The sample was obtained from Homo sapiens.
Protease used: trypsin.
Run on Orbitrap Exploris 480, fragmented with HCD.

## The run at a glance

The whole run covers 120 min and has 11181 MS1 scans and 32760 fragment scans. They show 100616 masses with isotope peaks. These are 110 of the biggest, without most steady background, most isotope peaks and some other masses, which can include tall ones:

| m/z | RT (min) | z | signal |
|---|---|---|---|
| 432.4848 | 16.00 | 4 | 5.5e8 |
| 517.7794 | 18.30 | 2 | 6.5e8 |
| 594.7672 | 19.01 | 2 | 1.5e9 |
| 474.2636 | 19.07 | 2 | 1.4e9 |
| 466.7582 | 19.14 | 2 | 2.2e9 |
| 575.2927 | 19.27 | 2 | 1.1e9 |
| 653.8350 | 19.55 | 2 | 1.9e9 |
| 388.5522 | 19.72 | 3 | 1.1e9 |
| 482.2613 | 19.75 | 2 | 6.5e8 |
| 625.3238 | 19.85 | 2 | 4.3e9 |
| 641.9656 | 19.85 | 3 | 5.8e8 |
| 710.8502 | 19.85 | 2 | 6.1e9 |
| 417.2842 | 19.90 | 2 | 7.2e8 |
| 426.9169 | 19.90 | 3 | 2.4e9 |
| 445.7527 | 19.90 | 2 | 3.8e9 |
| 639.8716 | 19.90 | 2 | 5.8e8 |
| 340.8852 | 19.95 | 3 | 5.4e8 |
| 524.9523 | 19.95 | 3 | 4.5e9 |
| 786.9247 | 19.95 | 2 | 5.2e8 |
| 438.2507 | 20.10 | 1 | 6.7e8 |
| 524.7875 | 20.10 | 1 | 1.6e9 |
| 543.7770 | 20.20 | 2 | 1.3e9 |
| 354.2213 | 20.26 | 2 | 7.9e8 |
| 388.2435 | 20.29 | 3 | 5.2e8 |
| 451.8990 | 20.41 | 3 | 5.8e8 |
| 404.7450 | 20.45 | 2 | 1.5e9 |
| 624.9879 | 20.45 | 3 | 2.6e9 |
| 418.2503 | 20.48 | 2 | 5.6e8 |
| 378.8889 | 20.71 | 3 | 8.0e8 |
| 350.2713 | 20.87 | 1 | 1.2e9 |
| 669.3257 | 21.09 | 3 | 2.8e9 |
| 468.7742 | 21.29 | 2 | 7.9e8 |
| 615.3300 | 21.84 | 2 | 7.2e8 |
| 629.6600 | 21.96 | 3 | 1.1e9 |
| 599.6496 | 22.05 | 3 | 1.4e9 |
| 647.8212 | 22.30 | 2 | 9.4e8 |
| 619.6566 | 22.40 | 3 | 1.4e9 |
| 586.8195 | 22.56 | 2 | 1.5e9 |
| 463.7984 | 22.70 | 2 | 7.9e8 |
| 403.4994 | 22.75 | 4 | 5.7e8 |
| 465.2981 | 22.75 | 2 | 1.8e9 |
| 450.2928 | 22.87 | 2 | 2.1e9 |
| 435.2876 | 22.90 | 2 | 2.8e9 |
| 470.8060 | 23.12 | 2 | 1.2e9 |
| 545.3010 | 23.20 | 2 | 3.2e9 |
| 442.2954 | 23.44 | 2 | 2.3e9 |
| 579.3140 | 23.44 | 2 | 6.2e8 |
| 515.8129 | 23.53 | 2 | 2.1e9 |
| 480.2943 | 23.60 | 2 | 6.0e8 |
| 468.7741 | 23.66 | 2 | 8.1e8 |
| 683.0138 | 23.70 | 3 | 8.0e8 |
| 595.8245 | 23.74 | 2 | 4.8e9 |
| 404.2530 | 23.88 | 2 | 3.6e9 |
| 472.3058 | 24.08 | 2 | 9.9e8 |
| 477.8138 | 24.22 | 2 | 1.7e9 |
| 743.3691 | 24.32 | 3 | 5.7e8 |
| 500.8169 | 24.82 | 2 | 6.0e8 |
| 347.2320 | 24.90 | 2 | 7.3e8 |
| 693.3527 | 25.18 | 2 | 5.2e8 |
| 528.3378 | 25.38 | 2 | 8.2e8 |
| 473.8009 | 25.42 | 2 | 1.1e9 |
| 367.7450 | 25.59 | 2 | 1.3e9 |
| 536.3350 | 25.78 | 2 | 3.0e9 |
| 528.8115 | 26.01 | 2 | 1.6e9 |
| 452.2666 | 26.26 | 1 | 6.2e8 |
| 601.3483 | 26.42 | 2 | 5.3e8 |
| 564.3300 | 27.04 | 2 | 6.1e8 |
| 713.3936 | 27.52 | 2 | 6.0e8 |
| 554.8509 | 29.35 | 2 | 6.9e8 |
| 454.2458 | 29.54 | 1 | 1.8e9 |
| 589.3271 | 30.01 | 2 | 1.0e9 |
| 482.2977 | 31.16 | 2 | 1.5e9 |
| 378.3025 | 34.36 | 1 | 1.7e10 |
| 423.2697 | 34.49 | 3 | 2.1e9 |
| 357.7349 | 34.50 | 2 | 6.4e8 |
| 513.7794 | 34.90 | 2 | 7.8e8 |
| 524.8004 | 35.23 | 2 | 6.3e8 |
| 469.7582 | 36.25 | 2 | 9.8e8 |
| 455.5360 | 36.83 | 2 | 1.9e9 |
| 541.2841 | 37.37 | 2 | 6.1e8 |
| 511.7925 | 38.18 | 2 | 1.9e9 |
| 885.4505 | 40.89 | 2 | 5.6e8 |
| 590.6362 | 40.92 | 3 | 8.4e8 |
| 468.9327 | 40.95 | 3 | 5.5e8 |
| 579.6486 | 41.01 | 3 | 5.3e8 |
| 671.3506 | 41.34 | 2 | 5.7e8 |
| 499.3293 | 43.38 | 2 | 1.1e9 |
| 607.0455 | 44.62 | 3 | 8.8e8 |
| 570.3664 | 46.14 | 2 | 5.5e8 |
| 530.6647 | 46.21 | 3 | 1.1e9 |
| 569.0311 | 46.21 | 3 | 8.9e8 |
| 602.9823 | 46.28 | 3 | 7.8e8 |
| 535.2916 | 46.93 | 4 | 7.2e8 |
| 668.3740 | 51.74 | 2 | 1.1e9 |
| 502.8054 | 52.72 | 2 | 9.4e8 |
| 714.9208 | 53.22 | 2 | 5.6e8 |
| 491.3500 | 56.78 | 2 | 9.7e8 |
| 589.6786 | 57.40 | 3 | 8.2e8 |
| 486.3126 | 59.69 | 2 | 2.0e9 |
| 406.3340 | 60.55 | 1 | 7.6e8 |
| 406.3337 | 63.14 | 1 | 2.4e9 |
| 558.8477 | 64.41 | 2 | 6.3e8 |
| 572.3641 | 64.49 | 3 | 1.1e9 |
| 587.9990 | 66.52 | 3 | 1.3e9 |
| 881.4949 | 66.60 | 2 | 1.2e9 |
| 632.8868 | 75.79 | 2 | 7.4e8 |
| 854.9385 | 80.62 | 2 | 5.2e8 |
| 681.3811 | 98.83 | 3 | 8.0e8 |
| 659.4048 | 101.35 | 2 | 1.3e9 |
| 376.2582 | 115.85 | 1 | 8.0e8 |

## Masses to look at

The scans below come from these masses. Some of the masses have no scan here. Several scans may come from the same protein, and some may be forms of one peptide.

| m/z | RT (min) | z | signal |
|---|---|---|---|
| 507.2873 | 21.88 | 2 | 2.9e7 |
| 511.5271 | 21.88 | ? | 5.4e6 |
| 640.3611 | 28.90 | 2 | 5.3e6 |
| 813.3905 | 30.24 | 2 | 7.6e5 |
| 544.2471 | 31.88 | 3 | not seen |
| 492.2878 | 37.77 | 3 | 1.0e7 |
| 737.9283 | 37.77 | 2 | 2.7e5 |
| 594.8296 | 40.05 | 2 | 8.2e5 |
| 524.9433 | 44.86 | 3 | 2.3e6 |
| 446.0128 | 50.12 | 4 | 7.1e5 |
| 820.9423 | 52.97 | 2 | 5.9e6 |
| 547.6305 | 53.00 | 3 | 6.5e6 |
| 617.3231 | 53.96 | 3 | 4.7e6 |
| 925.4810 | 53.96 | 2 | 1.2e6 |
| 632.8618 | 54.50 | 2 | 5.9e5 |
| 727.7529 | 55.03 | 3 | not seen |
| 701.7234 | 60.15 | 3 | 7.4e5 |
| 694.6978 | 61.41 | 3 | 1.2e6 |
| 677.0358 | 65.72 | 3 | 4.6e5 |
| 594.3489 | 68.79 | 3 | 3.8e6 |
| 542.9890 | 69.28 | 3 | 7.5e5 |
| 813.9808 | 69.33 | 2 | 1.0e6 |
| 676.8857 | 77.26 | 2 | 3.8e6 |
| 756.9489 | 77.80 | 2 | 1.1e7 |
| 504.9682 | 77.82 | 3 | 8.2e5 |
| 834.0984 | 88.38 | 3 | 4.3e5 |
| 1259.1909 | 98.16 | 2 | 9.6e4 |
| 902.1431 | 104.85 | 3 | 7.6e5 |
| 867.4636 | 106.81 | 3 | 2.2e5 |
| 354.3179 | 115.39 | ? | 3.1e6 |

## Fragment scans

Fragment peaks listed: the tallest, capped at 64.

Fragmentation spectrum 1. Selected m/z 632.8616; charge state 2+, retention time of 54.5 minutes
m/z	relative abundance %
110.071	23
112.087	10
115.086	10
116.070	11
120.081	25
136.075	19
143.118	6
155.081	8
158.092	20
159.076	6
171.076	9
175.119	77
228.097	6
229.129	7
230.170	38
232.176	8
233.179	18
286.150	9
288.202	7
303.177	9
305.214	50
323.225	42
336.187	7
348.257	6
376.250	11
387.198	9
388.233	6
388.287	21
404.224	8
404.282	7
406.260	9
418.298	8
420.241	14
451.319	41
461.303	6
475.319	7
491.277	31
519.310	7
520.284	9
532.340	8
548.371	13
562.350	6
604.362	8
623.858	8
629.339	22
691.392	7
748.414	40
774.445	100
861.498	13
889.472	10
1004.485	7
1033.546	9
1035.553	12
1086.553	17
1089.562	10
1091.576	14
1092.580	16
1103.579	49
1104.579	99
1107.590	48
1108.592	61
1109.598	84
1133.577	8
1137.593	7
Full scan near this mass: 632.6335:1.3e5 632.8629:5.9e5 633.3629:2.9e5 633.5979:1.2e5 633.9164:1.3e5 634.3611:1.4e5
Assigned peaks:
| m/z | ion |
|---|---|
| 774.445 | y8 |
| 175.119 | y1 |
| 305.214 | intact tag |
| 748.414 | b5 |
| 491.277 | b2 |
| 158.092 | y1-NH3 |
| 861.498 | b6 |
| 376.250 | b1 |
| 112.087 | imm R-NH3 |
| 889.472 | y9 |
| 286.150 | y3-NH3 |
| 387.198 | y4-NH3 |
| 303.177 | y3 |
| 623.858 | precursor-H2O++ |
| 604.362 | b3 |
| 404.224 | y4 |
| 691.392 | b4 |
| 229.129 | y2-NH3 |
| 348.257 | a1 |
Best hit: (+304.21)-ADLSGITGAR
Probability: 0.99

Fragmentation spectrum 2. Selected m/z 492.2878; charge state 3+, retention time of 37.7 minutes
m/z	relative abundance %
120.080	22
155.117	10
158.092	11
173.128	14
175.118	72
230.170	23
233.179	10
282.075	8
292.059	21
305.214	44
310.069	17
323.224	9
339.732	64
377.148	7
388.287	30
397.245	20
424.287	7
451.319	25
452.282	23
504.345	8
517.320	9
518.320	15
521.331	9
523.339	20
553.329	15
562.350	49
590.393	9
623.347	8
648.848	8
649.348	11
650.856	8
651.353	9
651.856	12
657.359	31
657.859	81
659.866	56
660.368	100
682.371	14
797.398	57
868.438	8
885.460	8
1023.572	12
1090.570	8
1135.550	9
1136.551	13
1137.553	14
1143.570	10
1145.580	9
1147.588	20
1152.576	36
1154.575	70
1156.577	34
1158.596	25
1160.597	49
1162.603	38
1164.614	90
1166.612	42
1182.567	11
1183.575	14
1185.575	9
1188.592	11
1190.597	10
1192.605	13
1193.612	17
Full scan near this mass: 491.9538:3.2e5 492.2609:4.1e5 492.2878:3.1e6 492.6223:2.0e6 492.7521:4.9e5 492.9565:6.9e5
Assigned peaks:
| m/z | ion |
|---|---|
| 175.118 | y1 |
| 339.732 | y3++ |
| 797.398 | b4 |
| 305.214 | intact tag |
| 452.282 | b1 |
| 120.080 | imm F |
| 397.245 | y4++ |
| 553.329 | b2 |
| 682.371 | b3 |
| 1023.572 | y6 |
| 158.092 | y1-NH3 |
| 590.393 | y2-NH3 |
| 868.438 | b5 |
| 424.287 | a1 |
Best hit: (+304.21)-FTEDAK(+304.21)R
Probability: 0.99

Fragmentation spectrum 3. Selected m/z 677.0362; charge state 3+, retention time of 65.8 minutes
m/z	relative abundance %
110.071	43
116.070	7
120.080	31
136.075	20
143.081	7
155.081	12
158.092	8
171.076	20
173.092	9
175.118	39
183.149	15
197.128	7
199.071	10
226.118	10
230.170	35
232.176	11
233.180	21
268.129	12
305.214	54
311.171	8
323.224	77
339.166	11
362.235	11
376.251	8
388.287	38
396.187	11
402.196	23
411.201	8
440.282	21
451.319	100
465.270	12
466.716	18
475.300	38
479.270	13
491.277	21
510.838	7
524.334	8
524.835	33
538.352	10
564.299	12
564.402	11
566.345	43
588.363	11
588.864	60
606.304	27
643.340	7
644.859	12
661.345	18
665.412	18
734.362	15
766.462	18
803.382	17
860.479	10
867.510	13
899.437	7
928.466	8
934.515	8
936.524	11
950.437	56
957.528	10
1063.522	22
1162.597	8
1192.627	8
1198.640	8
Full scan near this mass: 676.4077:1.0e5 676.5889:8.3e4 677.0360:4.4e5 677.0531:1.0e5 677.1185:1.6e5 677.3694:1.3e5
Assigned peaks:
| m/z | ion |
|---|---|
| 451.319 | y1 |
| 950.437 | b6 |
| 305.214 | intact tag |
| 566.345 | y2 |
| 606.304 | b3 |
| 1063.522 | b7 |
| 491.277 | b2 |
| 665.412 | y3 |
| 766.462 | y4 |
| 803.382 | b5-H2O |
| 734.362 | b4 |
| 867.510 | y5 |
| 362.235 | b1 |
| 1162.597 | b8 |
Best hit: (+304.21)-GEDQSELVTTVDK(+304.21)
Probability: 0.99

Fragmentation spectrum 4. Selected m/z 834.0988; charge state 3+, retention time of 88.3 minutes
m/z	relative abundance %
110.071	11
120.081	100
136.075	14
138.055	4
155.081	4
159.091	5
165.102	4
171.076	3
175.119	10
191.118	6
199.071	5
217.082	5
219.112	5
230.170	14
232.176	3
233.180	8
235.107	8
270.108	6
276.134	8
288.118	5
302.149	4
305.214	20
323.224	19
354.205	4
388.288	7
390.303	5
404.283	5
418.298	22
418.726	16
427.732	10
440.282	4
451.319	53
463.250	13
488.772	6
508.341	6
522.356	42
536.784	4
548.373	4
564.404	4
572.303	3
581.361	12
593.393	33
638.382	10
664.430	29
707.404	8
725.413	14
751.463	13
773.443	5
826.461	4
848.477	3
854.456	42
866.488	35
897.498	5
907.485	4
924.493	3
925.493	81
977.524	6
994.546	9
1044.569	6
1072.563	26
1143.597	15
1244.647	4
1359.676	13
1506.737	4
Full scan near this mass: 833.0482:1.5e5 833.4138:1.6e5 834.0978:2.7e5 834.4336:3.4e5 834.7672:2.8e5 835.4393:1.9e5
Assigned peaks:
| m/z | ion |
|---|---|
| 120.081 | imm F |
| 925.493 | b6 |
| 451.319 | y1 |
| 854.456 | b5 |
| 522.356 | y2 |
| 866.488 | y6 |
| 593.393 | y3 |
| 664.430 | y4 |
| 1072.563 | b7 |
| 418.298 | b1 |
| 305.214 | intact tag |
| 1143.597 | b8 |
| 136.075 | imm Y |
| 725.413 | b4 |
| 751.463 | y5 |
| 1359.676 | b10 |
| 581.361 | b2 |
| 638.382 | b3 |
| 994.546 | y7 |
| 707.404 | b4-H2O |
| 276.134 | int(FQ) |
| 977.524 | y7-NH3 |
| 191.118 | int(AF-CO) |
| 488.772 | y7-H2O++ |
| 270.108 | int(SEA-H2O) |
| 1044.569 | a7 |
| 219.112 | int(AF) |
| 217.082 | int(SE) |
| 390.303 | a1 |
| 897.498 | a6 |
| 199.071 | int(SE-H2O) |
| 288.118 | int(SEA) |
| 907.485 | b6-H2O |
| 1506.737 | b11 |
| 826.461 | a5 |
| 1244.647 | b9 |
| 848.477 | y6-H2O |
Best hit: (+304.21)-LYGSEAFATDFQDSAAAK(+304.21)
Probability: 0.99

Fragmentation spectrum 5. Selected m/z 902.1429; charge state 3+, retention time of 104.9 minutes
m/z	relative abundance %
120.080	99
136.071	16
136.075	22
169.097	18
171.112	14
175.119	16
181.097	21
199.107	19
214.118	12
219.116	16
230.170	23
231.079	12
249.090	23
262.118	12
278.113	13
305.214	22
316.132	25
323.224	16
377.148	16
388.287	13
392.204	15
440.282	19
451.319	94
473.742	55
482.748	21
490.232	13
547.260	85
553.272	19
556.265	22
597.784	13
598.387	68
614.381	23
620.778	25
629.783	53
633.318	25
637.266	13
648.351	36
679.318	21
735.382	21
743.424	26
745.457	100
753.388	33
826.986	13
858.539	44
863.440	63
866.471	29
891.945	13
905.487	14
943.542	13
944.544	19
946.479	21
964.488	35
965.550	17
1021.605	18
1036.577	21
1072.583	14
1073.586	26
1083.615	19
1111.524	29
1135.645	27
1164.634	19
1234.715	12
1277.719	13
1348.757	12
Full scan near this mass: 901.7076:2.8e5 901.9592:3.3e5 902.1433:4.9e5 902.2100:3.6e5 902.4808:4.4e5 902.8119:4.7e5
Assigned peaks:
| m/z | ion |
|---|---|
| 745.457 | y3 |
| 120.080 | imm F |
| 451.319 | y1 |
| 598.387 | y2 |
| 863.440 | b5 |
| 858.539 | y4 |
| 648.351 | b3 |
| 964.488 | b6 |
| 1111.524 | b7 |
| 1135.645 | y6 |
| 305.214 | intact tag |
| 136.075 | imm Y |
| 946.479 | b6-H2O |
| 735.382 | b4 |
| 1021.605 | y5 |
| 377.148 | int(QTM(+15.99)) |
| 1234.715 | y7 |
Best hit: (+304.21)-DLDSQTM(+15.99)M(+15.99)VLVNYIFFK(+304.21)
Probability: 0.99

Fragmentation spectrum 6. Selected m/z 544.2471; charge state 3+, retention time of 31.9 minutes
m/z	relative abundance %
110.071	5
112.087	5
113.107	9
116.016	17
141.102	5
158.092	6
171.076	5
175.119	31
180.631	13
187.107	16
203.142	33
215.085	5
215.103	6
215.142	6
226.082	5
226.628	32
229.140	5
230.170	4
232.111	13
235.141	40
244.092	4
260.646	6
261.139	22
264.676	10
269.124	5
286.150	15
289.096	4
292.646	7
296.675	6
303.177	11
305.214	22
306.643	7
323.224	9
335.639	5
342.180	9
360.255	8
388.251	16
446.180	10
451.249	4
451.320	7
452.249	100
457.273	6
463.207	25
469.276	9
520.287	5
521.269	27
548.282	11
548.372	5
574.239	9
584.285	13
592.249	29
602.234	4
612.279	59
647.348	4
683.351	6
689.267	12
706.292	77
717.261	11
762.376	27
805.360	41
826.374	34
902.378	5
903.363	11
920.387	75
Assigned peaks:
| m/z | ion |
|---|---|
| 452.249 | b1 |
| 706.292 | y5 |
| 920.387 | y7 |
| 612.279 | b2 |
| 805.360 | y6 |
| 826.374 | b4 |
| 175.119 | y1 |
| 592.249 | y4 |
| 762.376 | b4-CH4SO |
| 463.207 | y3 |
| 305.214 | intact tag |
| 187.107 | int(VD-CO) |
| 286.150 | y2-NH3 |
| 584.285 | a2 |
| 689.267 | y5-NH3 |
| 903.363 | y7-NH3 |
| 303.177 | y2 |
| 548.282 | b2-CH4SO |
| 446.180 | y3-NH3 |
| 574.239 | y4-H2O |
| 683.351 | a3 |
| 158.092 | y1-NH3 |
| 215.103 | int(VD) |
| 226.082 | int(NE-H2O) |
| 112.087 | imm R-NH3 |
| 902.378 | y7-H2O |
| 647.348 | b3-CH4SO |
| 244.092 | int(NE) |
| 289.096 | int(C(+57.02)Q) |
Best hit: (+304.21)-M(+15.99)C(+57.02)VDVNEC(+57.02)QR
Probability: 0.99

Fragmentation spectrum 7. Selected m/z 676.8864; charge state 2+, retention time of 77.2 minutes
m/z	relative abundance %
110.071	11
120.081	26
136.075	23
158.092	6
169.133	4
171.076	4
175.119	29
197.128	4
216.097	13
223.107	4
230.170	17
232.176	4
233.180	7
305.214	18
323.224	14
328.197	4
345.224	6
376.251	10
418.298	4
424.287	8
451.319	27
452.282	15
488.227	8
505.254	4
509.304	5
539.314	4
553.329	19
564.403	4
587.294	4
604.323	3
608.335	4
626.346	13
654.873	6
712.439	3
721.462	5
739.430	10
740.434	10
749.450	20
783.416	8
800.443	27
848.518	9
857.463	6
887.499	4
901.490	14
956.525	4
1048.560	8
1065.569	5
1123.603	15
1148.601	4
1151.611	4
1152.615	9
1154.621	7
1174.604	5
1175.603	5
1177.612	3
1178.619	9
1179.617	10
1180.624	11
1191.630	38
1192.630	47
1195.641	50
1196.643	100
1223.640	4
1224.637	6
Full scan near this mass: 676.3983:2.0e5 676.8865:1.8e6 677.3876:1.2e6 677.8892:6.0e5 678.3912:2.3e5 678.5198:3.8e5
Assigned peaks:
| m/z | ion |
|---|---|
| 175.119 | y1 |
| 800.443 | y7 |
| 120.081 | imm F |
| 749.450 | b4 |
| 553.329 | b2 |
| 305.214 | intact tag |
| 452.282 | b1 |
| 901.490 | y8 |
| 848.518 | b5 |
| 424.287 | a1 |
| 488.227 | y4-NH3 |
| 783.416 | y7-NH3 |
| 345.224 | y3 |
| 158.092 | y1-NH3 |
| 1065.569 | b7 |
| 328.197 | y3-NH3 |
| 505.254 | y4 |
| 587.294 | y5-NH3 |
| 604.323 | y5 |
Best hit: (+304.21)-FTPVVC(+57.02)GLR
Probability: 0.99

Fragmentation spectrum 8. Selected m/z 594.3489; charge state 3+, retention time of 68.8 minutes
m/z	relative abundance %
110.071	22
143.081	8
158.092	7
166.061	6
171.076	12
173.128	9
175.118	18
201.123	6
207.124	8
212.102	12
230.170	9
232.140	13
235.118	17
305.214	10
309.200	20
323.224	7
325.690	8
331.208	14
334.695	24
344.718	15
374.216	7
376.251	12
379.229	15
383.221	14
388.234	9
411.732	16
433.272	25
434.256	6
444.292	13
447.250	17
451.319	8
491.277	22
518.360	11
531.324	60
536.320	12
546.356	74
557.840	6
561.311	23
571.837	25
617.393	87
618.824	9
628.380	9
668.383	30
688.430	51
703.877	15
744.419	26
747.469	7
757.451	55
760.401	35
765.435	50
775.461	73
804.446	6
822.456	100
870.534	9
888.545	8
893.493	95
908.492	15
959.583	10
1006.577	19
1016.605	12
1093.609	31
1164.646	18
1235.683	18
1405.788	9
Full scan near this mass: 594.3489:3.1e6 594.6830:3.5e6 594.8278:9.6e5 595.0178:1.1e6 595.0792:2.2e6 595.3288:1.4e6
Assigned peaks:
| m/z | ion |
|---|---|
| 822.456 | y8 |
| 893.493 | y9 |
| 617.393 | b4 |
| 546.356 | b3 |
| 775.461 | b6 |
| 531.324 | y5 |
| 757.451 | b6-H2O |
| 688.430 | b5 |
| 765.435 | y7 |
| 1093.609 | y11 |
| 668.383 | y6 |
| 433.272 | b2 |
| 334.695 | y6++ |
| 110.071 | imm H |
| 1006.577 | y10 |
| 175.118 | y1 |
| 1235.683 | y13 |
| 1164.646 | y12 |
| 235.118 | int(PH) |
| 447.250 | y9++ |
| 411.732 | y8++ |
| 383.221 | y7++ |
| 331.208 | y3 |
| 444.292 | y4 |
| 232.140 | y2 |
| 376.251 | b1 |
| 1016.605 | b9 |
| 518.360 | a3 |
| 305.214 | intact tag |
| 959.583 | b8 |
| 870.534 | b7-H2O |
| 173.128 | int(SL-CO) |
| 1405.788 | y15 |
| 888.545 | b7 |
| 325.690 | y6-H2O++ |
| 207.124 | int(PH-CO) |
| 143.081 | int(AA) |
| 374.216 | y7-H2O++ |
| 158.092 | y1-NH3 |
| 747.469 | a6 |
| 804.446 | y8-H2O |
| 201.123 | int(SL) |
Best hit: (+304.21)-AGLAASLAGPHSIVGR
Probability: 0.99

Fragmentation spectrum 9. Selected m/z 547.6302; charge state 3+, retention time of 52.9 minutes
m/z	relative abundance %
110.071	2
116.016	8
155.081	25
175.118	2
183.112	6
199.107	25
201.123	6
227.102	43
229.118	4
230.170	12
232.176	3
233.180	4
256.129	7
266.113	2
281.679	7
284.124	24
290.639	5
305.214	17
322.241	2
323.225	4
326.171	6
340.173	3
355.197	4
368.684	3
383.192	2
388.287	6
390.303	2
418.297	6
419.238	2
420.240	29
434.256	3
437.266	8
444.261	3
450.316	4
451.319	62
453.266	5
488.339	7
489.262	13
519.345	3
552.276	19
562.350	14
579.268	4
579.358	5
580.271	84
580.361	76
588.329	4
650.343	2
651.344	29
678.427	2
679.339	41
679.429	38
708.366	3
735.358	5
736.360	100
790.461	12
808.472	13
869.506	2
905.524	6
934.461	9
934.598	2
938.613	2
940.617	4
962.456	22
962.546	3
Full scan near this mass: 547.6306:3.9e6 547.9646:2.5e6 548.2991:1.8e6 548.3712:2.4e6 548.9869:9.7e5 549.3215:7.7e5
Assigned peaks:
| m/z | ion |
|---|---|
| 736.360 | b4 |
| 580.271 | b2 |
| 580.361 | y2 |
| 451.319 | y1 |
| 227.102 | int(PE) |
| 679.339 | b3 |
| 679.429 | y3 |
| 420.240 | b1 |
| 651.344 | a3 |
| 199.107 | int(PE-CO) |
| 155.081 | int(GP) |
| 284.124 | int(GPE) |
| 962.456 | b6 |
| 552.276 | a2 |
| 305.214 | intact tag |
| 562.350 | y2-H2O |
| 808.472 | y4 |
| 790.461 | y4-H2O |
| 934.461 | a6 |
| 281.679 | y2-H2O++ |
| 326.171 | int(PEV) |
| 201.123 | int(EV-CO) |
| 905.524 | y5 |
| 453.266 | y5++ |
| 229.118 | int(EV) |
| 708.366 | a4 |
| 444.261 | y5-H2O++ |
| 962.546 | y6 |
| 266.113 | int(GPE-H2O) |
| 383.192 | int(VGPE) |
Best hit: (+304.21)-DC(+57.02)VGPEVEK(+304.21)
Probability: 0.99

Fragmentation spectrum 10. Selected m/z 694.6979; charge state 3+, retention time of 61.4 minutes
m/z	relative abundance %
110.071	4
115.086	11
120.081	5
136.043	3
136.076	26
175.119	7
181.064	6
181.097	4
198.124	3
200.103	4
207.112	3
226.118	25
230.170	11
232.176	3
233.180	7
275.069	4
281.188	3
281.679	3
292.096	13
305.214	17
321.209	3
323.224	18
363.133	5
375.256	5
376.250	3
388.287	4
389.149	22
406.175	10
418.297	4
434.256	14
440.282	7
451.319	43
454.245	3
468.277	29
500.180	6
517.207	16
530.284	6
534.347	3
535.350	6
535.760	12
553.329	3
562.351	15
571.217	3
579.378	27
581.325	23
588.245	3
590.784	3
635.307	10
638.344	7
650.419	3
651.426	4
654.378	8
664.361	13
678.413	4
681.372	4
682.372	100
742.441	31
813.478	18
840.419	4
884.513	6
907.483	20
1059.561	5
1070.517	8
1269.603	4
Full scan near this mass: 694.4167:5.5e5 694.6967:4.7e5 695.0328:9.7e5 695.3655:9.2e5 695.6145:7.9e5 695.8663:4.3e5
Assigned peaks:
| m/z | ion |
|---|---|
| 682.372 | b3 |
| 451.319 | y1 |
| 742.441 | y3 |
| 579.378 | y2 |
| 136.076 | imm Y |
| 226.118 | int(PQ) |
| 581.325 | b2 |
| 389.149 | int(PQM(+31.99)) |
| 907.483 | b5 |
| 813.478 | y4 |
| 305.214 | intact tag |
| 517.207 | int(PQM(+31.99)Q) |
| 562.351 | y2-NH3 |
| 434.256 | b1 |
| 664.361 | b3-H2O |
| 292.096 | int(QM(+31.99)) |
| 654.378 | a3 |
| 1070.517 | b6 |
| 884.513 | y5 |
| 120.081 | imm F |
| 363.133 | int(M(+31.99)QA) |
| 200.103 | int(QA) |
| 1269.603 | b8 |
| 281.679 | y2-NH3++ |
| 588.245 | int(PQM(+31.99)QA) |
| 553.329 | a2 |
| 198.124 | int(PQ-CO) |
Best hit: (+304.21)-EFTPQM(+31.99)QAAYQK(+304.21)
Probability: 0.90

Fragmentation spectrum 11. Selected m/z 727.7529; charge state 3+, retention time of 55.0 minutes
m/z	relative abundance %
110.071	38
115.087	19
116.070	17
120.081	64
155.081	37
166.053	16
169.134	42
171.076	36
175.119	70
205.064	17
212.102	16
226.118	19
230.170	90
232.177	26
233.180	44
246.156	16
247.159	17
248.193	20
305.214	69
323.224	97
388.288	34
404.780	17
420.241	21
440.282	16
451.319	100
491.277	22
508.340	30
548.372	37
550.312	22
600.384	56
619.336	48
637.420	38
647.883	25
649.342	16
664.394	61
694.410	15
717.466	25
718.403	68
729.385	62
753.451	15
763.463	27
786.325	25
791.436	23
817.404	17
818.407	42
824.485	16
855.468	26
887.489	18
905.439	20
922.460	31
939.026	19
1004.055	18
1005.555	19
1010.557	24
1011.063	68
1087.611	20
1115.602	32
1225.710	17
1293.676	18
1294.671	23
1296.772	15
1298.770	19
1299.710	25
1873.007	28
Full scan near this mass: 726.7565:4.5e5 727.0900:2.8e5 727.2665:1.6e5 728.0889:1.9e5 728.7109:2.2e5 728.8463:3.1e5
Assigned peaks:
| m/z | ion |
|---|---|
| 175.119 | y1 |
| 305.214 | intact tag |
| 600.384 | y5 |
| 855.468 | b10++ |
| 647.883 | b6++ |
| 791.436 | b9++ |
| 887.489 | y8 |
| 246.156 | y2 |
Best hit: (+304.21)-GK(+304.21)TE(+14.02)QQTADQLLAR
Probability: 0.30
Next best: another sequence or form (0.70)

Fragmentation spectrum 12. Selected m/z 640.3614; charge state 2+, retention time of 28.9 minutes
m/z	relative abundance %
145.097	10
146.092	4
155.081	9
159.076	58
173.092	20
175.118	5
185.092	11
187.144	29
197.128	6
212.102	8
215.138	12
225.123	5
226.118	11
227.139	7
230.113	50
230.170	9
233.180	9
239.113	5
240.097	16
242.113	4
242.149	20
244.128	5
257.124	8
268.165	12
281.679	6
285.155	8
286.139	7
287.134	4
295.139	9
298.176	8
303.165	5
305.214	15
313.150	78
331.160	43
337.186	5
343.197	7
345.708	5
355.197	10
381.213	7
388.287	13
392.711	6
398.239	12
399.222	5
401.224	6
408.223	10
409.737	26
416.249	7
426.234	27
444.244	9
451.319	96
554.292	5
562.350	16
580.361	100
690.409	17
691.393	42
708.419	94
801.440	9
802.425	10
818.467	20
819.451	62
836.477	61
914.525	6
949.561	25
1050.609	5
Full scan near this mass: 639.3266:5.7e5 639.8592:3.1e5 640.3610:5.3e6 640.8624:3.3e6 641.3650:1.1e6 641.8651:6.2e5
Assigned peaks:
| m/z | ion |
|---|---|
| 580.361 | y2 |
| 451.319 | y1 |
| 708.419 | y3 |
| 313.150 | b4-H2O |
| 819.451 | y4-NH3 |
| 836.477 | y4 |
| 159.076 | b2 |
| 230.113 | b3 |
| 331.160 | b4 |
| 691.393 | y3-NH3 |
| 187.144 | int(TL-CO) |
| 426.234 | b5-H2O |
| 409.737 | y4-H2O++ |
| 949.561 | y5 |
| 173.092 | int(AT) |
| 818.467 | y4-H2O |
| 242.149 | int(LQ) |
| 690.409 | y3-H2O |
| 562.350 | y2-H2O |
| 305.214 | intact tag |
| 215.138 | int(TL) |
| 226.118 | int(AAT-H2O) |
| 145.097 | int(AT-CO) |
| 155.081 | int(AT-H2O) |
| 444.244 | b5 |
| 212.102 | b3-H2O |
| 257.124 | int(QQ) |
| 343.197 | int(TLQ) |
| 416.249 | a5 |
| 197.128 | int(TL-H2O) |
| 1050.609 | y6 |
| 303.165 | a4 |
| 554.292 | b6-H2O |
| 244.128 | int(AAT) |
Best hit: SAATLQQEK(+304.21)
Probability: 0.99

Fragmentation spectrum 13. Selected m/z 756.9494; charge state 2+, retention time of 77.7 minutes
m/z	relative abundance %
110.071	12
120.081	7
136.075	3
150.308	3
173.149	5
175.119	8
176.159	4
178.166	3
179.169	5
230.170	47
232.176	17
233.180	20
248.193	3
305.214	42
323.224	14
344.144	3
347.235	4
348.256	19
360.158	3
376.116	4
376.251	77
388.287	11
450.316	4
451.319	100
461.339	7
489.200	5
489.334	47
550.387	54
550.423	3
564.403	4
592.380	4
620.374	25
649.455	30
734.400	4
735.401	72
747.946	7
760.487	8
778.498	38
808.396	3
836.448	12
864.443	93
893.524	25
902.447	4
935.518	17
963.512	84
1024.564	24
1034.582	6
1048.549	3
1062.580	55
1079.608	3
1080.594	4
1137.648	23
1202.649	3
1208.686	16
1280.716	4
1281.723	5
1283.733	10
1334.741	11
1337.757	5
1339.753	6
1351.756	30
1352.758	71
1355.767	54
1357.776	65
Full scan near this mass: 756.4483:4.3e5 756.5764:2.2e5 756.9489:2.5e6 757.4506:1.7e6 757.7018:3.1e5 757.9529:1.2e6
Assigned peaks:
| m/z | ion |
|---|---|
| 451.319 | y1 |
| 864.443 | b5 |
| 963.512 | b6 |
| 376.251 | b1 |
| 735.401 | b4 |
| 1062.580 | b7 |
| 550.387 | y2 |
| 489.334 | b2 |
| 305.214 | intact tag |
| 778.498 | y4 |
| 649.455 | y3 |
| 620.374 | b3 |
| 893.524 | y5 |
| 1024.564 | y6 |
| 1137.648 | y7 |
| 348.256 | a1 |
| 935.518 | a6 |
| 836.448 | a5 |
| 760.487 | y4-H2O |
| 461.339 | a2 |
| 747.946 | precursor-H2O++ |
| 1034.582 | a7 |
| 489.200 | int(LMDE) |
| 376.116 | int(MDE) |
| 592.380 | a3 |
| 344.144 | int(DEV) |
| 360.158 | int(LMD) |
Best hit: (+304.21)-ALMDEVVK(+304.21)
Probability: 0.99

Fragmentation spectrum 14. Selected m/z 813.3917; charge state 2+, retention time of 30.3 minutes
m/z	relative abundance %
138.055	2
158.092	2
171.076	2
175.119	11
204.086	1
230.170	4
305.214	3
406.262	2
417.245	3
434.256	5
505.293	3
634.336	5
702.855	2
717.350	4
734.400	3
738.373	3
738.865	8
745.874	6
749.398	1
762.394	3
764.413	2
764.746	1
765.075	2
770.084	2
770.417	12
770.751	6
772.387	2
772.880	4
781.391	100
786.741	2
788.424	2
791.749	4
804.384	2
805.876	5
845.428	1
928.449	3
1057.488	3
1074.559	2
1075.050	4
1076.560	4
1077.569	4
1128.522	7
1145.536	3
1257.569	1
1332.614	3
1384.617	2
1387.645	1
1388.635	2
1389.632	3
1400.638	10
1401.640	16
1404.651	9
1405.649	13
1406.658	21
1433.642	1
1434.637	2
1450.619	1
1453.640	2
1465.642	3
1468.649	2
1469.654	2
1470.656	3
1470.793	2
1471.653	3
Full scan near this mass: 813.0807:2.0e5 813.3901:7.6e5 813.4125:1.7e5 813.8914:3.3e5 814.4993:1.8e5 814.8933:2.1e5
Assigned peaks:
| m/z | ion |
|---|---|
| 781.391 | precursor-CH4SO++ |
| 175.119 | y1 |
| 1128.522 | y10-CH4SO |
| 434.256 | b1 |
| 634.336 | b3 |
| 717.350 | y6 |
| 1145.536 | b8-CH4SO |
| 1057.488 | y9-CH4SO |
| 762.394 | b4 |
| 305.214 | intact tag |
| 417.245 | y3 |
| 505.293 | b2 |
| 734.400 | a4 |
| 928.449 | y8-CH4SO |
| 406.262 | a1 |
| 804.384 | precursor-H2O++ |
| 158.092 | y1-NH3 |
| 1434.637 | b10-NH3 |
| 1433.642 | b10-H2O |
| 845.428 | b5-CH4SO |
Best hit: (+304.21)-EAEQM(+15.99)GNELER
Probability: 0.90

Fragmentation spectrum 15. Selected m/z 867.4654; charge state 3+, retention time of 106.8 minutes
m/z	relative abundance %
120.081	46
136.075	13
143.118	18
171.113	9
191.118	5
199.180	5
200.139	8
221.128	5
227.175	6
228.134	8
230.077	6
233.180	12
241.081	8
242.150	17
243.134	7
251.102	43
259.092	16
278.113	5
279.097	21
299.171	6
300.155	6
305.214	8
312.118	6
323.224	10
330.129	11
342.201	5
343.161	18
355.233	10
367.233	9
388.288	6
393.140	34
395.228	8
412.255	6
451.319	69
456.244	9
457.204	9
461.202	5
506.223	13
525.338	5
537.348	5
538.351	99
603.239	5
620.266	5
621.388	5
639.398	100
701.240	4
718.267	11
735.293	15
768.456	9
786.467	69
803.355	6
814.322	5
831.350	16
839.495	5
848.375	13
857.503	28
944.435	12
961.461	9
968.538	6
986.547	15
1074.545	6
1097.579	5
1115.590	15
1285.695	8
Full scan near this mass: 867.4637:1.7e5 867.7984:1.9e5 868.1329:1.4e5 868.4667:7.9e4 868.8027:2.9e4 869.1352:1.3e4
Assigned peaks:
| m/z | ion |
|---|---|
| 639.398 | y3 |
| 538.351 | y2 |
| 786.467 | y4 |
| 451.319 | y1 |
| 120.081 | imm F |
| 251.102 | a2 |
| 393.140 | b3 |
| 857.503 | y5 |
| 279.097 | b2 |
| 143.118 | int(LG-CO) |
| 343.161 | int(LND) |
| 242.150 | int(LQ) |
| 831.350 | b7-NH3 |
| 259.092 | int(EE) |
| 986.547 | y6 |
| 1115.590 | y7 |
| 735.293 | b6 |
| 506.223 | b4 |
| 848.375 | b7 |
| 136.075 | imm Y |
| 944.435 | b8-NH3 |
| 718.267 | b6-NH3 |
| 330.129 | int(EEA) |
| 355.233 | int(LLQ) |
| 456.244 | int(LNDI) |
| 457.204 | int(NLND) |
| 961.461 | b8 |
| 171.113 | int(LG) |
| 768.456 | y4-H2O |
| 305.214 | intact tag |
| 241.081 | int(EE-H2O) |
| 1285.695 | y9 |
| 200.139 | int(NL-CO) |
| 228.134 | int(NL) |
| 243.134 | int(IE) |
| 968.538 | y6-H2O |
| 299.171 | int(QLG) |
| 1074.545 | b9 |
| 227.175 | int(IL) |
| 312.118 | int(EEA-H2O) |
| 300.155 | int(GIE) |
| 412.255 | int(LQLG) |
| 230.077 | int(ND) |
| 278.113 | int(YN) |
| 1097.579 | y7-H2O |
| 621.388 | y3-H2O |
| 620.266 | b5 |
| 199.180 | int(IL-CO) |
| 342.201 | int(DIL) |
| 603.239 | b5-NH3 |
| 839.495 | y5-H2O |
Best hit: DYNLNDILLQLGIEEAFTSK(+304.21)
Probability: 0.99

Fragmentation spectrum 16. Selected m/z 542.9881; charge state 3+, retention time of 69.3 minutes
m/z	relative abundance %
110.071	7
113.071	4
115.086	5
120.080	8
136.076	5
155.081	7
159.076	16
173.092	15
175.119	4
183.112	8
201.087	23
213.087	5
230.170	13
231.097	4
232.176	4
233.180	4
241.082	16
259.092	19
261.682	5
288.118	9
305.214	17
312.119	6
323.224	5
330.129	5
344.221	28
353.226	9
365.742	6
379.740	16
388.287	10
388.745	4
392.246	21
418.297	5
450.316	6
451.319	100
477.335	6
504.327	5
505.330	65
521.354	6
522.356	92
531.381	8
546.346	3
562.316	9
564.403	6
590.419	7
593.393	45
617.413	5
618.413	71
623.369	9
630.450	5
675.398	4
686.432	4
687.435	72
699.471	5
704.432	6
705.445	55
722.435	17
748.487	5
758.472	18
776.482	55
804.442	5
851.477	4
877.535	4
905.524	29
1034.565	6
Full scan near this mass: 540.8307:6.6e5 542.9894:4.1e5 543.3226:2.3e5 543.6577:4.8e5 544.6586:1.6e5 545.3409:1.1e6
Assigned peaks:
| m/z | ion |
|---|---|
| 451.319 | y1 |
| 522.356 | y2 |
| 687.435 | b4-H2O |
| 618.413 | b3 |
| 505.330 | b2 |
| 705.445 | b4 |
| 776.482 | b5 |
| 593.393 | y3 |
| 905.524 | b6 |
| 201.087 | int(AE) |
| 392.246 | b1 |
| 259.092 | int(EE) |
| 758.472 | b5-H2O |
| 722.435 | y4 |
| 305.214 | intact tag |
| 241.082 | int(EE-H2O) |
| 159.076 | int(SA) |
| 173.092 | int(AE-CO) |
| 288.118 | int(SAE) |
| 590.419 | a3 |
| 477.335 | a2 |
| 312.119 | int(AEE-H2O) |
| 704.432 | y4-H2O |
| 1034.565 | b7 |
| 748.487 | a5 |
| 330.129 | int(AEE) |
| 261.682 | y2++ |
| 231.097 | int(EE-CO) |
| 851.477 | y5 |
| 877.535 | a6 |
Best hit: (+304.21)-SLLSAEEAAK(+304.21)
Probability: 0.99

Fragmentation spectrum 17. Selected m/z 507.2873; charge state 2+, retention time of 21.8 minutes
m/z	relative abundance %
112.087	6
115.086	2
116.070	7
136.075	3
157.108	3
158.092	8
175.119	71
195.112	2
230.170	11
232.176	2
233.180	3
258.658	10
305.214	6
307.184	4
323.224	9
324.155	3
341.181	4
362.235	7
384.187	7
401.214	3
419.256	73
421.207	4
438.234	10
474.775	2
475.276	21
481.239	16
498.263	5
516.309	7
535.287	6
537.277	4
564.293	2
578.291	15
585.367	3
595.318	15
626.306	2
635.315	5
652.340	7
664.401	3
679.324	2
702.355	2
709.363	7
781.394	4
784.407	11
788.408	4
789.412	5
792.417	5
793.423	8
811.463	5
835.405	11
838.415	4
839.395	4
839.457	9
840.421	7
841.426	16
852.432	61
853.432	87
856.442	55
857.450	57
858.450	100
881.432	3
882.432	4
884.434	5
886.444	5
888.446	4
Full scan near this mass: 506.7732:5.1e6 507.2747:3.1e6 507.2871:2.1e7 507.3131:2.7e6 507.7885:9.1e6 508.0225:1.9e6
Assigned peaks:
| m/z | ion |
|---|---|
| 419.256 | b2 |
| 175.119 | y1 |
| 481.239 | y4-NH3 |
| 578.291 | y5-NH3 |
| 595.318 | y5 |
| 839.457 | b6 |
| 158.092 | y1-NH3 |
| 384.187 | y3-NH3 |
| 652.340 | y6 |
| 362.235 | b1 |
| 516.309 | b3 |
| 112.087 | imm R-NH3 |
| 305.214 | intact tag |
| 635.315 | y6-NH3 |
| 811.463 | a6 |
| 498.263 | y4 |
| 421.207 | int(PPPE) |
| 401.214 | y3 |
| 324.155 | int(PPE) |
| 157.108 | y1-H2O |
Best hit: (+304.21)-GGPPPER
Probability: 0.95

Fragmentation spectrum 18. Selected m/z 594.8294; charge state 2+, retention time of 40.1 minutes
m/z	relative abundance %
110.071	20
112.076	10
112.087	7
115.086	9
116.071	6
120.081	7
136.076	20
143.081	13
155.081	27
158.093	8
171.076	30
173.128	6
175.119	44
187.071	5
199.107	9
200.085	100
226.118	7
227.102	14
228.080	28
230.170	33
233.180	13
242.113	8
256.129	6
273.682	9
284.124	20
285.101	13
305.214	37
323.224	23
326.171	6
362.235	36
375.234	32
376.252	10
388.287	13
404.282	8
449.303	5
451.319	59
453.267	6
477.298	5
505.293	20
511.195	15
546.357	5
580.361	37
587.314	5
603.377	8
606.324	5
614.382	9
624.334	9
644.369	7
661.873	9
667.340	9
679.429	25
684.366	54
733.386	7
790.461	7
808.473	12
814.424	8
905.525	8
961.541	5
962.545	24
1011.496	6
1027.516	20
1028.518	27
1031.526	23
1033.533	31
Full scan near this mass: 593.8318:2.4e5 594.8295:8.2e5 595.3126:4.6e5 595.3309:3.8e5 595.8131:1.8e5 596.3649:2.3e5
Assigned peaks:
| m/z | ion |
|---|---|
| 684.366 | y6 |
| 175.119 | y1 |
| 305.214 | intact tag |
| 375.234 | y3 |
| 505.293 | b2 |
| 376.252 | b1 |
| 667.340 | y6-NH3 |
| 158.093 | y1-NH3 |
| 814.424 | b5 |
| 112.087 | imm R-NH3 |
| 587.314 | y5 |
| 477.298 | a2 |
Best hit: (+304.21)-AEPPDSLR
Probability: 0.98

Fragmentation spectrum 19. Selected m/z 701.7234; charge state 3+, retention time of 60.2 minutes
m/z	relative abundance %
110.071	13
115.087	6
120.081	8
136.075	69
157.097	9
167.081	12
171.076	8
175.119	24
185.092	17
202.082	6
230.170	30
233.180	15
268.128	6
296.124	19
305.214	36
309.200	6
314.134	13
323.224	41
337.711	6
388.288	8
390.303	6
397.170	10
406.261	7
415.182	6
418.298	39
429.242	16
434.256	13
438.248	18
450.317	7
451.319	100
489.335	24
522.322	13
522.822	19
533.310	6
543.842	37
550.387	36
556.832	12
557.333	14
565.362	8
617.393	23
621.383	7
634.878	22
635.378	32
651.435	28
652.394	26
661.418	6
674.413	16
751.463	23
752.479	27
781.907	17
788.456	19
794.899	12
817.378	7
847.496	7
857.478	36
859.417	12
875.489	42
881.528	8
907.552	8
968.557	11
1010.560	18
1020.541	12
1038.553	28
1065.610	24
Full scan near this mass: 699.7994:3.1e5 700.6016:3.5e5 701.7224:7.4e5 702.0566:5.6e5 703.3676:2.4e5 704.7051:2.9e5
Assigned peaks:
| m/z | ion |
|---|---|
| 451.319 | y1 |
| 136.075 | imm Y |
| 875.489 | b6 |
| 418.298 | b1 |
| 550.387 | y2 |
| 305.214 | intact tag |
| 857.478 | b6-H2O |
| 651.435 | y3 |
| 1038.553 | b7 |
| 752.479 | y4 |
| 489.335 | b2 |
| 1065.610 | y7 |
| 617.393 | b3 |
| 788.456 | b5 |
| 296.124 | int(PSE-H2O) |
| 1010.560 | a7 |
| 185.092 | int(PS) |
| 674.413 | b4 |
| 314.134 | int(PSE) |
| 167.081 | int(PS-H2O) |
| 1020.541 | b7-H2O |
| 968.557 | y6 |
| 157.097 | int(PS-CO) |
| 881.528 | y5 |
| 847.496 | a6 |
| 390.303 | a1 |
| 415.182 | int(PSET) |
| 533.310 | y7++ |
| 202.082 | int(NS) |
Best hit: (+304.21)-IAQGNSYPSETTVK(+304.21)
Probability: 0.99

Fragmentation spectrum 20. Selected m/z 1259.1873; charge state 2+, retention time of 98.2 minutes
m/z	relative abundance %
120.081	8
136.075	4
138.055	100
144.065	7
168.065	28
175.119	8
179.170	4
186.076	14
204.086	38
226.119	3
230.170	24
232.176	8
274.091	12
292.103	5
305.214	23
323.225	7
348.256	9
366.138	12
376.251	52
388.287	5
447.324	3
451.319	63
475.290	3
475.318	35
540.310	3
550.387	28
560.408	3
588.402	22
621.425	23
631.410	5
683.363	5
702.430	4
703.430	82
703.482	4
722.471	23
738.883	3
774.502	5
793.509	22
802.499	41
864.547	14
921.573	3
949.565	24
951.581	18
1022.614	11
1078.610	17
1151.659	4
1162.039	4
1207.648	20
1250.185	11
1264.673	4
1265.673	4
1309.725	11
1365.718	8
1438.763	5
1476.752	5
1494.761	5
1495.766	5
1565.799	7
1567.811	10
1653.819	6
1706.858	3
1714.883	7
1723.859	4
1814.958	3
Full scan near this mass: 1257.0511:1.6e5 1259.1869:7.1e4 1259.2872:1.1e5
Assigned peaks:
| m/z | ion |
|---|---|
| 703.430 | b4 |
| 451.319 | y1 |
| 376.251 | b1 |
| 802.499 | b5 |
| 475.318 | b2 |
| 550.387 | y2 |
| 949.565 | b6 |
| 722.471 | y4 |
| 305.214 | intact tag |
| 621.425 | y3 |
| 588.402 | b3 |
| 793.509 | y5 |
| 1207.648 | b8 |
| 951.581 | y7 |
| 1078.610 | b7 |
| 864.547 | y6 |
| 1022.614 | y8 |
| 1250.185 | precursor-NH3++ |
| 1309.725 | y11 |
| 1567.811 | y13 |
| 348.256 | a1 |
| 1365.718 | b10 |
| 120.081 | imm F |
| 1714.883 | y14 |
| 1565.799 | b12 |
| 1495.766 | b11 iso1 |
| 1494.761 | b11 |
| 1438.763 | y12 |
| 774.502 | a5 |
| 1476.752 | b11-H2O |
| 1265.673 | b9 iso1 |
| 1264.673 | b9 |
| 1151.659 | y9 |
| 1723.859 | b14 |
| 921.573 | a6 |
| 447.324 | a2 |
| 560.408 | a3 |
Best hit: (+304.21)-AVLDVFEEGTEASAATAVK(+304.21) via the M+1 peak
Probability: 0.99

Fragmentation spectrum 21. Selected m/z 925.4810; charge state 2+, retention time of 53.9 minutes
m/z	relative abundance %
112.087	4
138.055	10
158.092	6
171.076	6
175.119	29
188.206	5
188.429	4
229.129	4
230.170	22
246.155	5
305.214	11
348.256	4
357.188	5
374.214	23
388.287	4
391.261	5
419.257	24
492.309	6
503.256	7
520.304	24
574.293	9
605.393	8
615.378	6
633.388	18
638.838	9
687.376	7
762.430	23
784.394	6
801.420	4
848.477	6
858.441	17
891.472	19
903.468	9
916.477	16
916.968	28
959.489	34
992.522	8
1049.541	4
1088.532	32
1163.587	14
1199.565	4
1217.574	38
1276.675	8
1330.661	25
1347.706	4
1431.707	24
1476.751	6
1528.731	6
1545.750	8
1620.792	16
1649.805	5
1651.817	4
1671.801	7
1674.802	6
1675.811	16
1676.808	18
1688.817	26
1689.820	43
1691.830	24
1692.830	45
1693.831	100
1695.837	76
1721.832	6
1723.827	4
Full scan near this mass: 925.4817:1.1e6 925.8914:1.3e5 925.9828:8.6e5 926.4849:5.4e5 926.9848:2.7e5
Assigned peaks:
| m/z | ion |
|---|---|
| 1217.574 | y11 |
| 959.489 | y9 |
| 1088.532 | y10 |
| 175.119 | y1 |
| 916.968 | precursor-NH3++ |
| 1330.661 | y12 |
| 520.304 | b2 |
| 1431.707 | y13 |
| 419.257 | b1 |
| 374.214 | y3 |
| 762.430 | b4 |
| 891.472 | b5 |
| 633.388 | b3 |
| 858.441 | y8 |
| 916.477 | precursor-H2O++ |
| 1163.587 | b8 |
| 305.214 | intact tag |
| 574.293 | y5 |
| 1276.675 | b9 |
| 992.522 | b6 |
| 605.393 | a3 |
| 503.256 | y4 |
| 687.376 | y6 |
| 1476.751 | b11 |
| 492.309 | a2 |
| 158.092 | y1-NH3 |
| 615.378 | b3-H2O |
| 784.394 | y7-NH3 |
| 357.188 | y3-NH3 |
| 246.155 | y2 |
| 391.261 | a1 |
| 1049.541 | b7 |
| 1347.706 | b10 |
| 1199.565 | y11-H2O |
| 112.087 | imm R-NH3 |
| 229.129 | y2-NH3 |
| 801.420 | y7 |
Best hit: (+304.21)-NTIEETGNLAEQAR
Probability: 0.99

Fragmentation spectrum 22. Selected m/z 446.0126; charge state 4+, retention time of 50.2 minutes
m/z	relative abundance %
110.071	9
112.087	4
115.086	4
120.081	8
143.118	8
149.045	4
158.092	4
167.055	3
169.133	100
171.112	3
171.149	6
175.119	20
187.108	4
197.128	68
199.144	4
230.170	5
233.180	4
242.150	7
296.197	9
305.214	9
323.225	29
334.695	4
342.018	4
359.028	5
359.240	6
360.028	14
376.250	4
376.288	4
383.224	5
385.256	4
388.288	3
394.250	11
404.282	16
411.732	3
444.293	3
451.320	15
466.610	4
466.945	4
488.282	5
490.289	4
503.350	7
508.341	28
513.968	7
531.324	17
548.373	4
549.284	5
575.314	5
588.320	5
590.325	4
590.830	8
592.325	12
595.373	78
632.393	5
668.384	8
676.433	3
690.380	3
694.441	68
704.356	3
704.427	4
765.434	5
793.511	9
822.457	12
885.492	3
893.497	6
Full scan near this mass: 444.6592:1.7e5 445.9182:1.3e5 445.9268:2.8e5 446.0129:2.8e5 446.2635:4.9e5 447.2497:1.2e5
Same neutral mass as scan 8, in a different charge state, but 19 min earlier. Shared peaks include scan 8's y5, y6, y6++, y7, y7++, y8, y8++ and y9.
Assigned peaks:
| m/z | ion |
|---|---|
| 175.119 | y1 |
| 531.324 | y5 |
| 822.457 | y8 |
| 305.214 | intact tag |
| 110.071 | imm H |
| 668.384 | y6 |
| 893.497 | y9 |
| 765.434 | y7 |
| 383.224 | y7++ |
| 112.087 | imm R-NH3 |
| 158.092 | y1-NH3 |
| 334.695 | y6++ |
| 376.250 | b1 |
| 444.293 | y4 |
| 411.732 | y8++ |
Best hit: (+304.21)-AGLAASLAGPHSIVGR
Probability: 0.90
Probably mixed in: (+304.21)-VVEESELAR/3 at m/z 445.92, with y3 359.240, y4 488.282, b2 503.350, y5 575.314, b3 632.393, y6 704.356

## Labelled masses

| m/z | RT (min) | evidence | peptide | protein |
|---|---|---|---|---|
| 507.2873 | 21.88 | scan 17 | (+304.21)-GGPPPER | SND1 |
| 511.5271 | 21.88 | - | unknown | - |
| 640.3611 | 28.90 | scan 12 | SAATLQQEK(+304.21) | FBLN1 |
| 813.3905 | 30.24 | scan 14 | (+304.21)-EAEQM(+15.99)GNELER | NUMA1 |
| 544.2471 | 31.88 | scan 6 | (+304.21)-M(+15.99)C(+57.02)VDVNEC(+57.02)QR | FBLN1 |
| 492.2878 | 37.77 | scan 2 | (+304.21)-FTEDAK(+304.21)R | SERPINA3 |
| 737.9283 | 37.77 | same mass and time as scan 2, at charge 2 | (+304.21)-FTEDAK(+304.21)R | SERPINA3 |
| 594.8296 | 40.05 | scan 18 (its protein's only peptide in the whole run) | (+304.21)-AEPPDSLR | MROH1 (rests on one peptide) |
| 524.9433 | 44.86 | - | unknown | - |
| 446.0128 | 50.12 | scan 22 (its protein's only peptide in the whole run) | (+304.21)-AGLAASLAGPHSIVGR | SOD3 (rests on one peptide) |
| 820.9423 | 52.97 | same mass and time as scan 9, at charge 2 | (+304.21)-DC(+57.02)VGPEVEK(+304.21) | PGK1 |
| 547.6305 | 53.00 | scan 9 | (+304.21)-DC(+57.02)VGPEVEK(+304.21) | PGK1 |
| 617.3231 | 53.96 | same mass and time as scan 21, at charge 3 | (+304.21)-NTIEETGNLAEQAR | LAMC1 |
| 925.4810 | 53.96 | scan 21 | (+304.21)-NTIEETGNLAEQAR | LAMC1 |
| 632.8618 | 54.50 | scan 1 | (+304.21)-ADLSGITGAR | SERPINA3 |
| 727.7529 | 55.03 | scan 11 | (+304.21)-GK(+304.21)TE(+14.02)QQTADQLLAR (only a guess) | LAMC1, if the peptide is right |
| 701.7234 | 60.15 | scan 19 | (+304.21)-IAQGNSYPSETTVK(+304.21) | LAMC1 |
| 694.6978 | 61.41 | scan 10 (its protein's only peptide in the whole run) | (+304.21)-EFTPQM(+31.99)QAAYQK(+304.21) | HBD (or a close relative) (rests on one peptide) |
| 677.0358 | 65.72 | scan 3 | (+304.21)-GEDQSELVTTVDK(+304.21) | LEMD2 |
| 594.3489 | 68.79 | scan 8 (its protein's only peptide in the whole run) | (+304.21)-AGLAASLAGPHSIVGR | SOD3 (rests on one peptide) |
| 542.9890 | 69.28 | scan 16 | (+304.21)-SLLSAEEAAK(+304.21) | SND1 |
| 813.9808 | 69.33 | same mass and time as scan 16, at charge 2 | (+304.21)-SLLSAEEAAK(+304.21) | SND1 |
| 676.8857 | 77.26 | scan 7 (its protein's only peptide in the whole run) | (+304.21)-FTPVVC(+57.02)GLR | LTBP4 (rests on one peptide) |
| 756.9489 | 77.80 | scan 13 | (+304.21)-ALMDEVVK(+304.21) | PGK1 |
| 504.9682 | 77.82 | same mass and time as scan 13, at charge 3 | (+304.21)-ALMDEVVK(+304.21) | PGK1 |
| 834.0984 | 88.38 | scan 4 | (+304.21)-LYGSEAFATDFQDSAAAK(+304.21) | SERPINA3 |
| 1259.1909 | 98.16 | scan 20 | (+304.21)-AVLDVFEEGTEASAATAVK(+304.21) via the M+1 peak | SERPINA3 |
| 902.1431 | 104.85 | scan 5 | (+304.21)-DLDSQTM(+15.99)M(+15.99)VLVNYIFFK(+304.21) | SERPINA3 |
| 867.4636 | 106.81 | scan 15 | DYNLNDILLQLGIEEAFTSK(+304.21) | SERPINA3 |
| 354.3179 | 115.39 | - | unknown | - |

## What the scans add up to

- Scans 1, 2, 4, 5, 15 and 20: 6 peptides of Alpha-1-antichymotrypsin (SERPINA3, P01011). These scans cover residues 153-177, 198-214, 321-350 and 361-379 of its 423 residues.
- Scans 6 and 12: 2 peptides of Fibulin-1 (FBLN1, P23142). These scans cover residues 396-405 and 563-571 of its 703 residues.
- Scans 9 and 13: 2 peptides of Phosphoglycerate kinase 1 (PGK1, P00558). These scans cover residues 98-106 and 354-361 of its 417 residues.
- Scans 16 and 17: 2 peptides of Staphylococcal nuclease domain-containing protein 1 (SND1, Q7KZF4). These scans cover residues 41-47 and 642-651 of its 910 residues.
- Scans 19 and 21: 2 peptides of Laminin subunit gamma-1 (LAMC1, P11047). These scans cover residues 609-622 and 1122-1135 of its 1609 residues. Scan 11 may belong here too.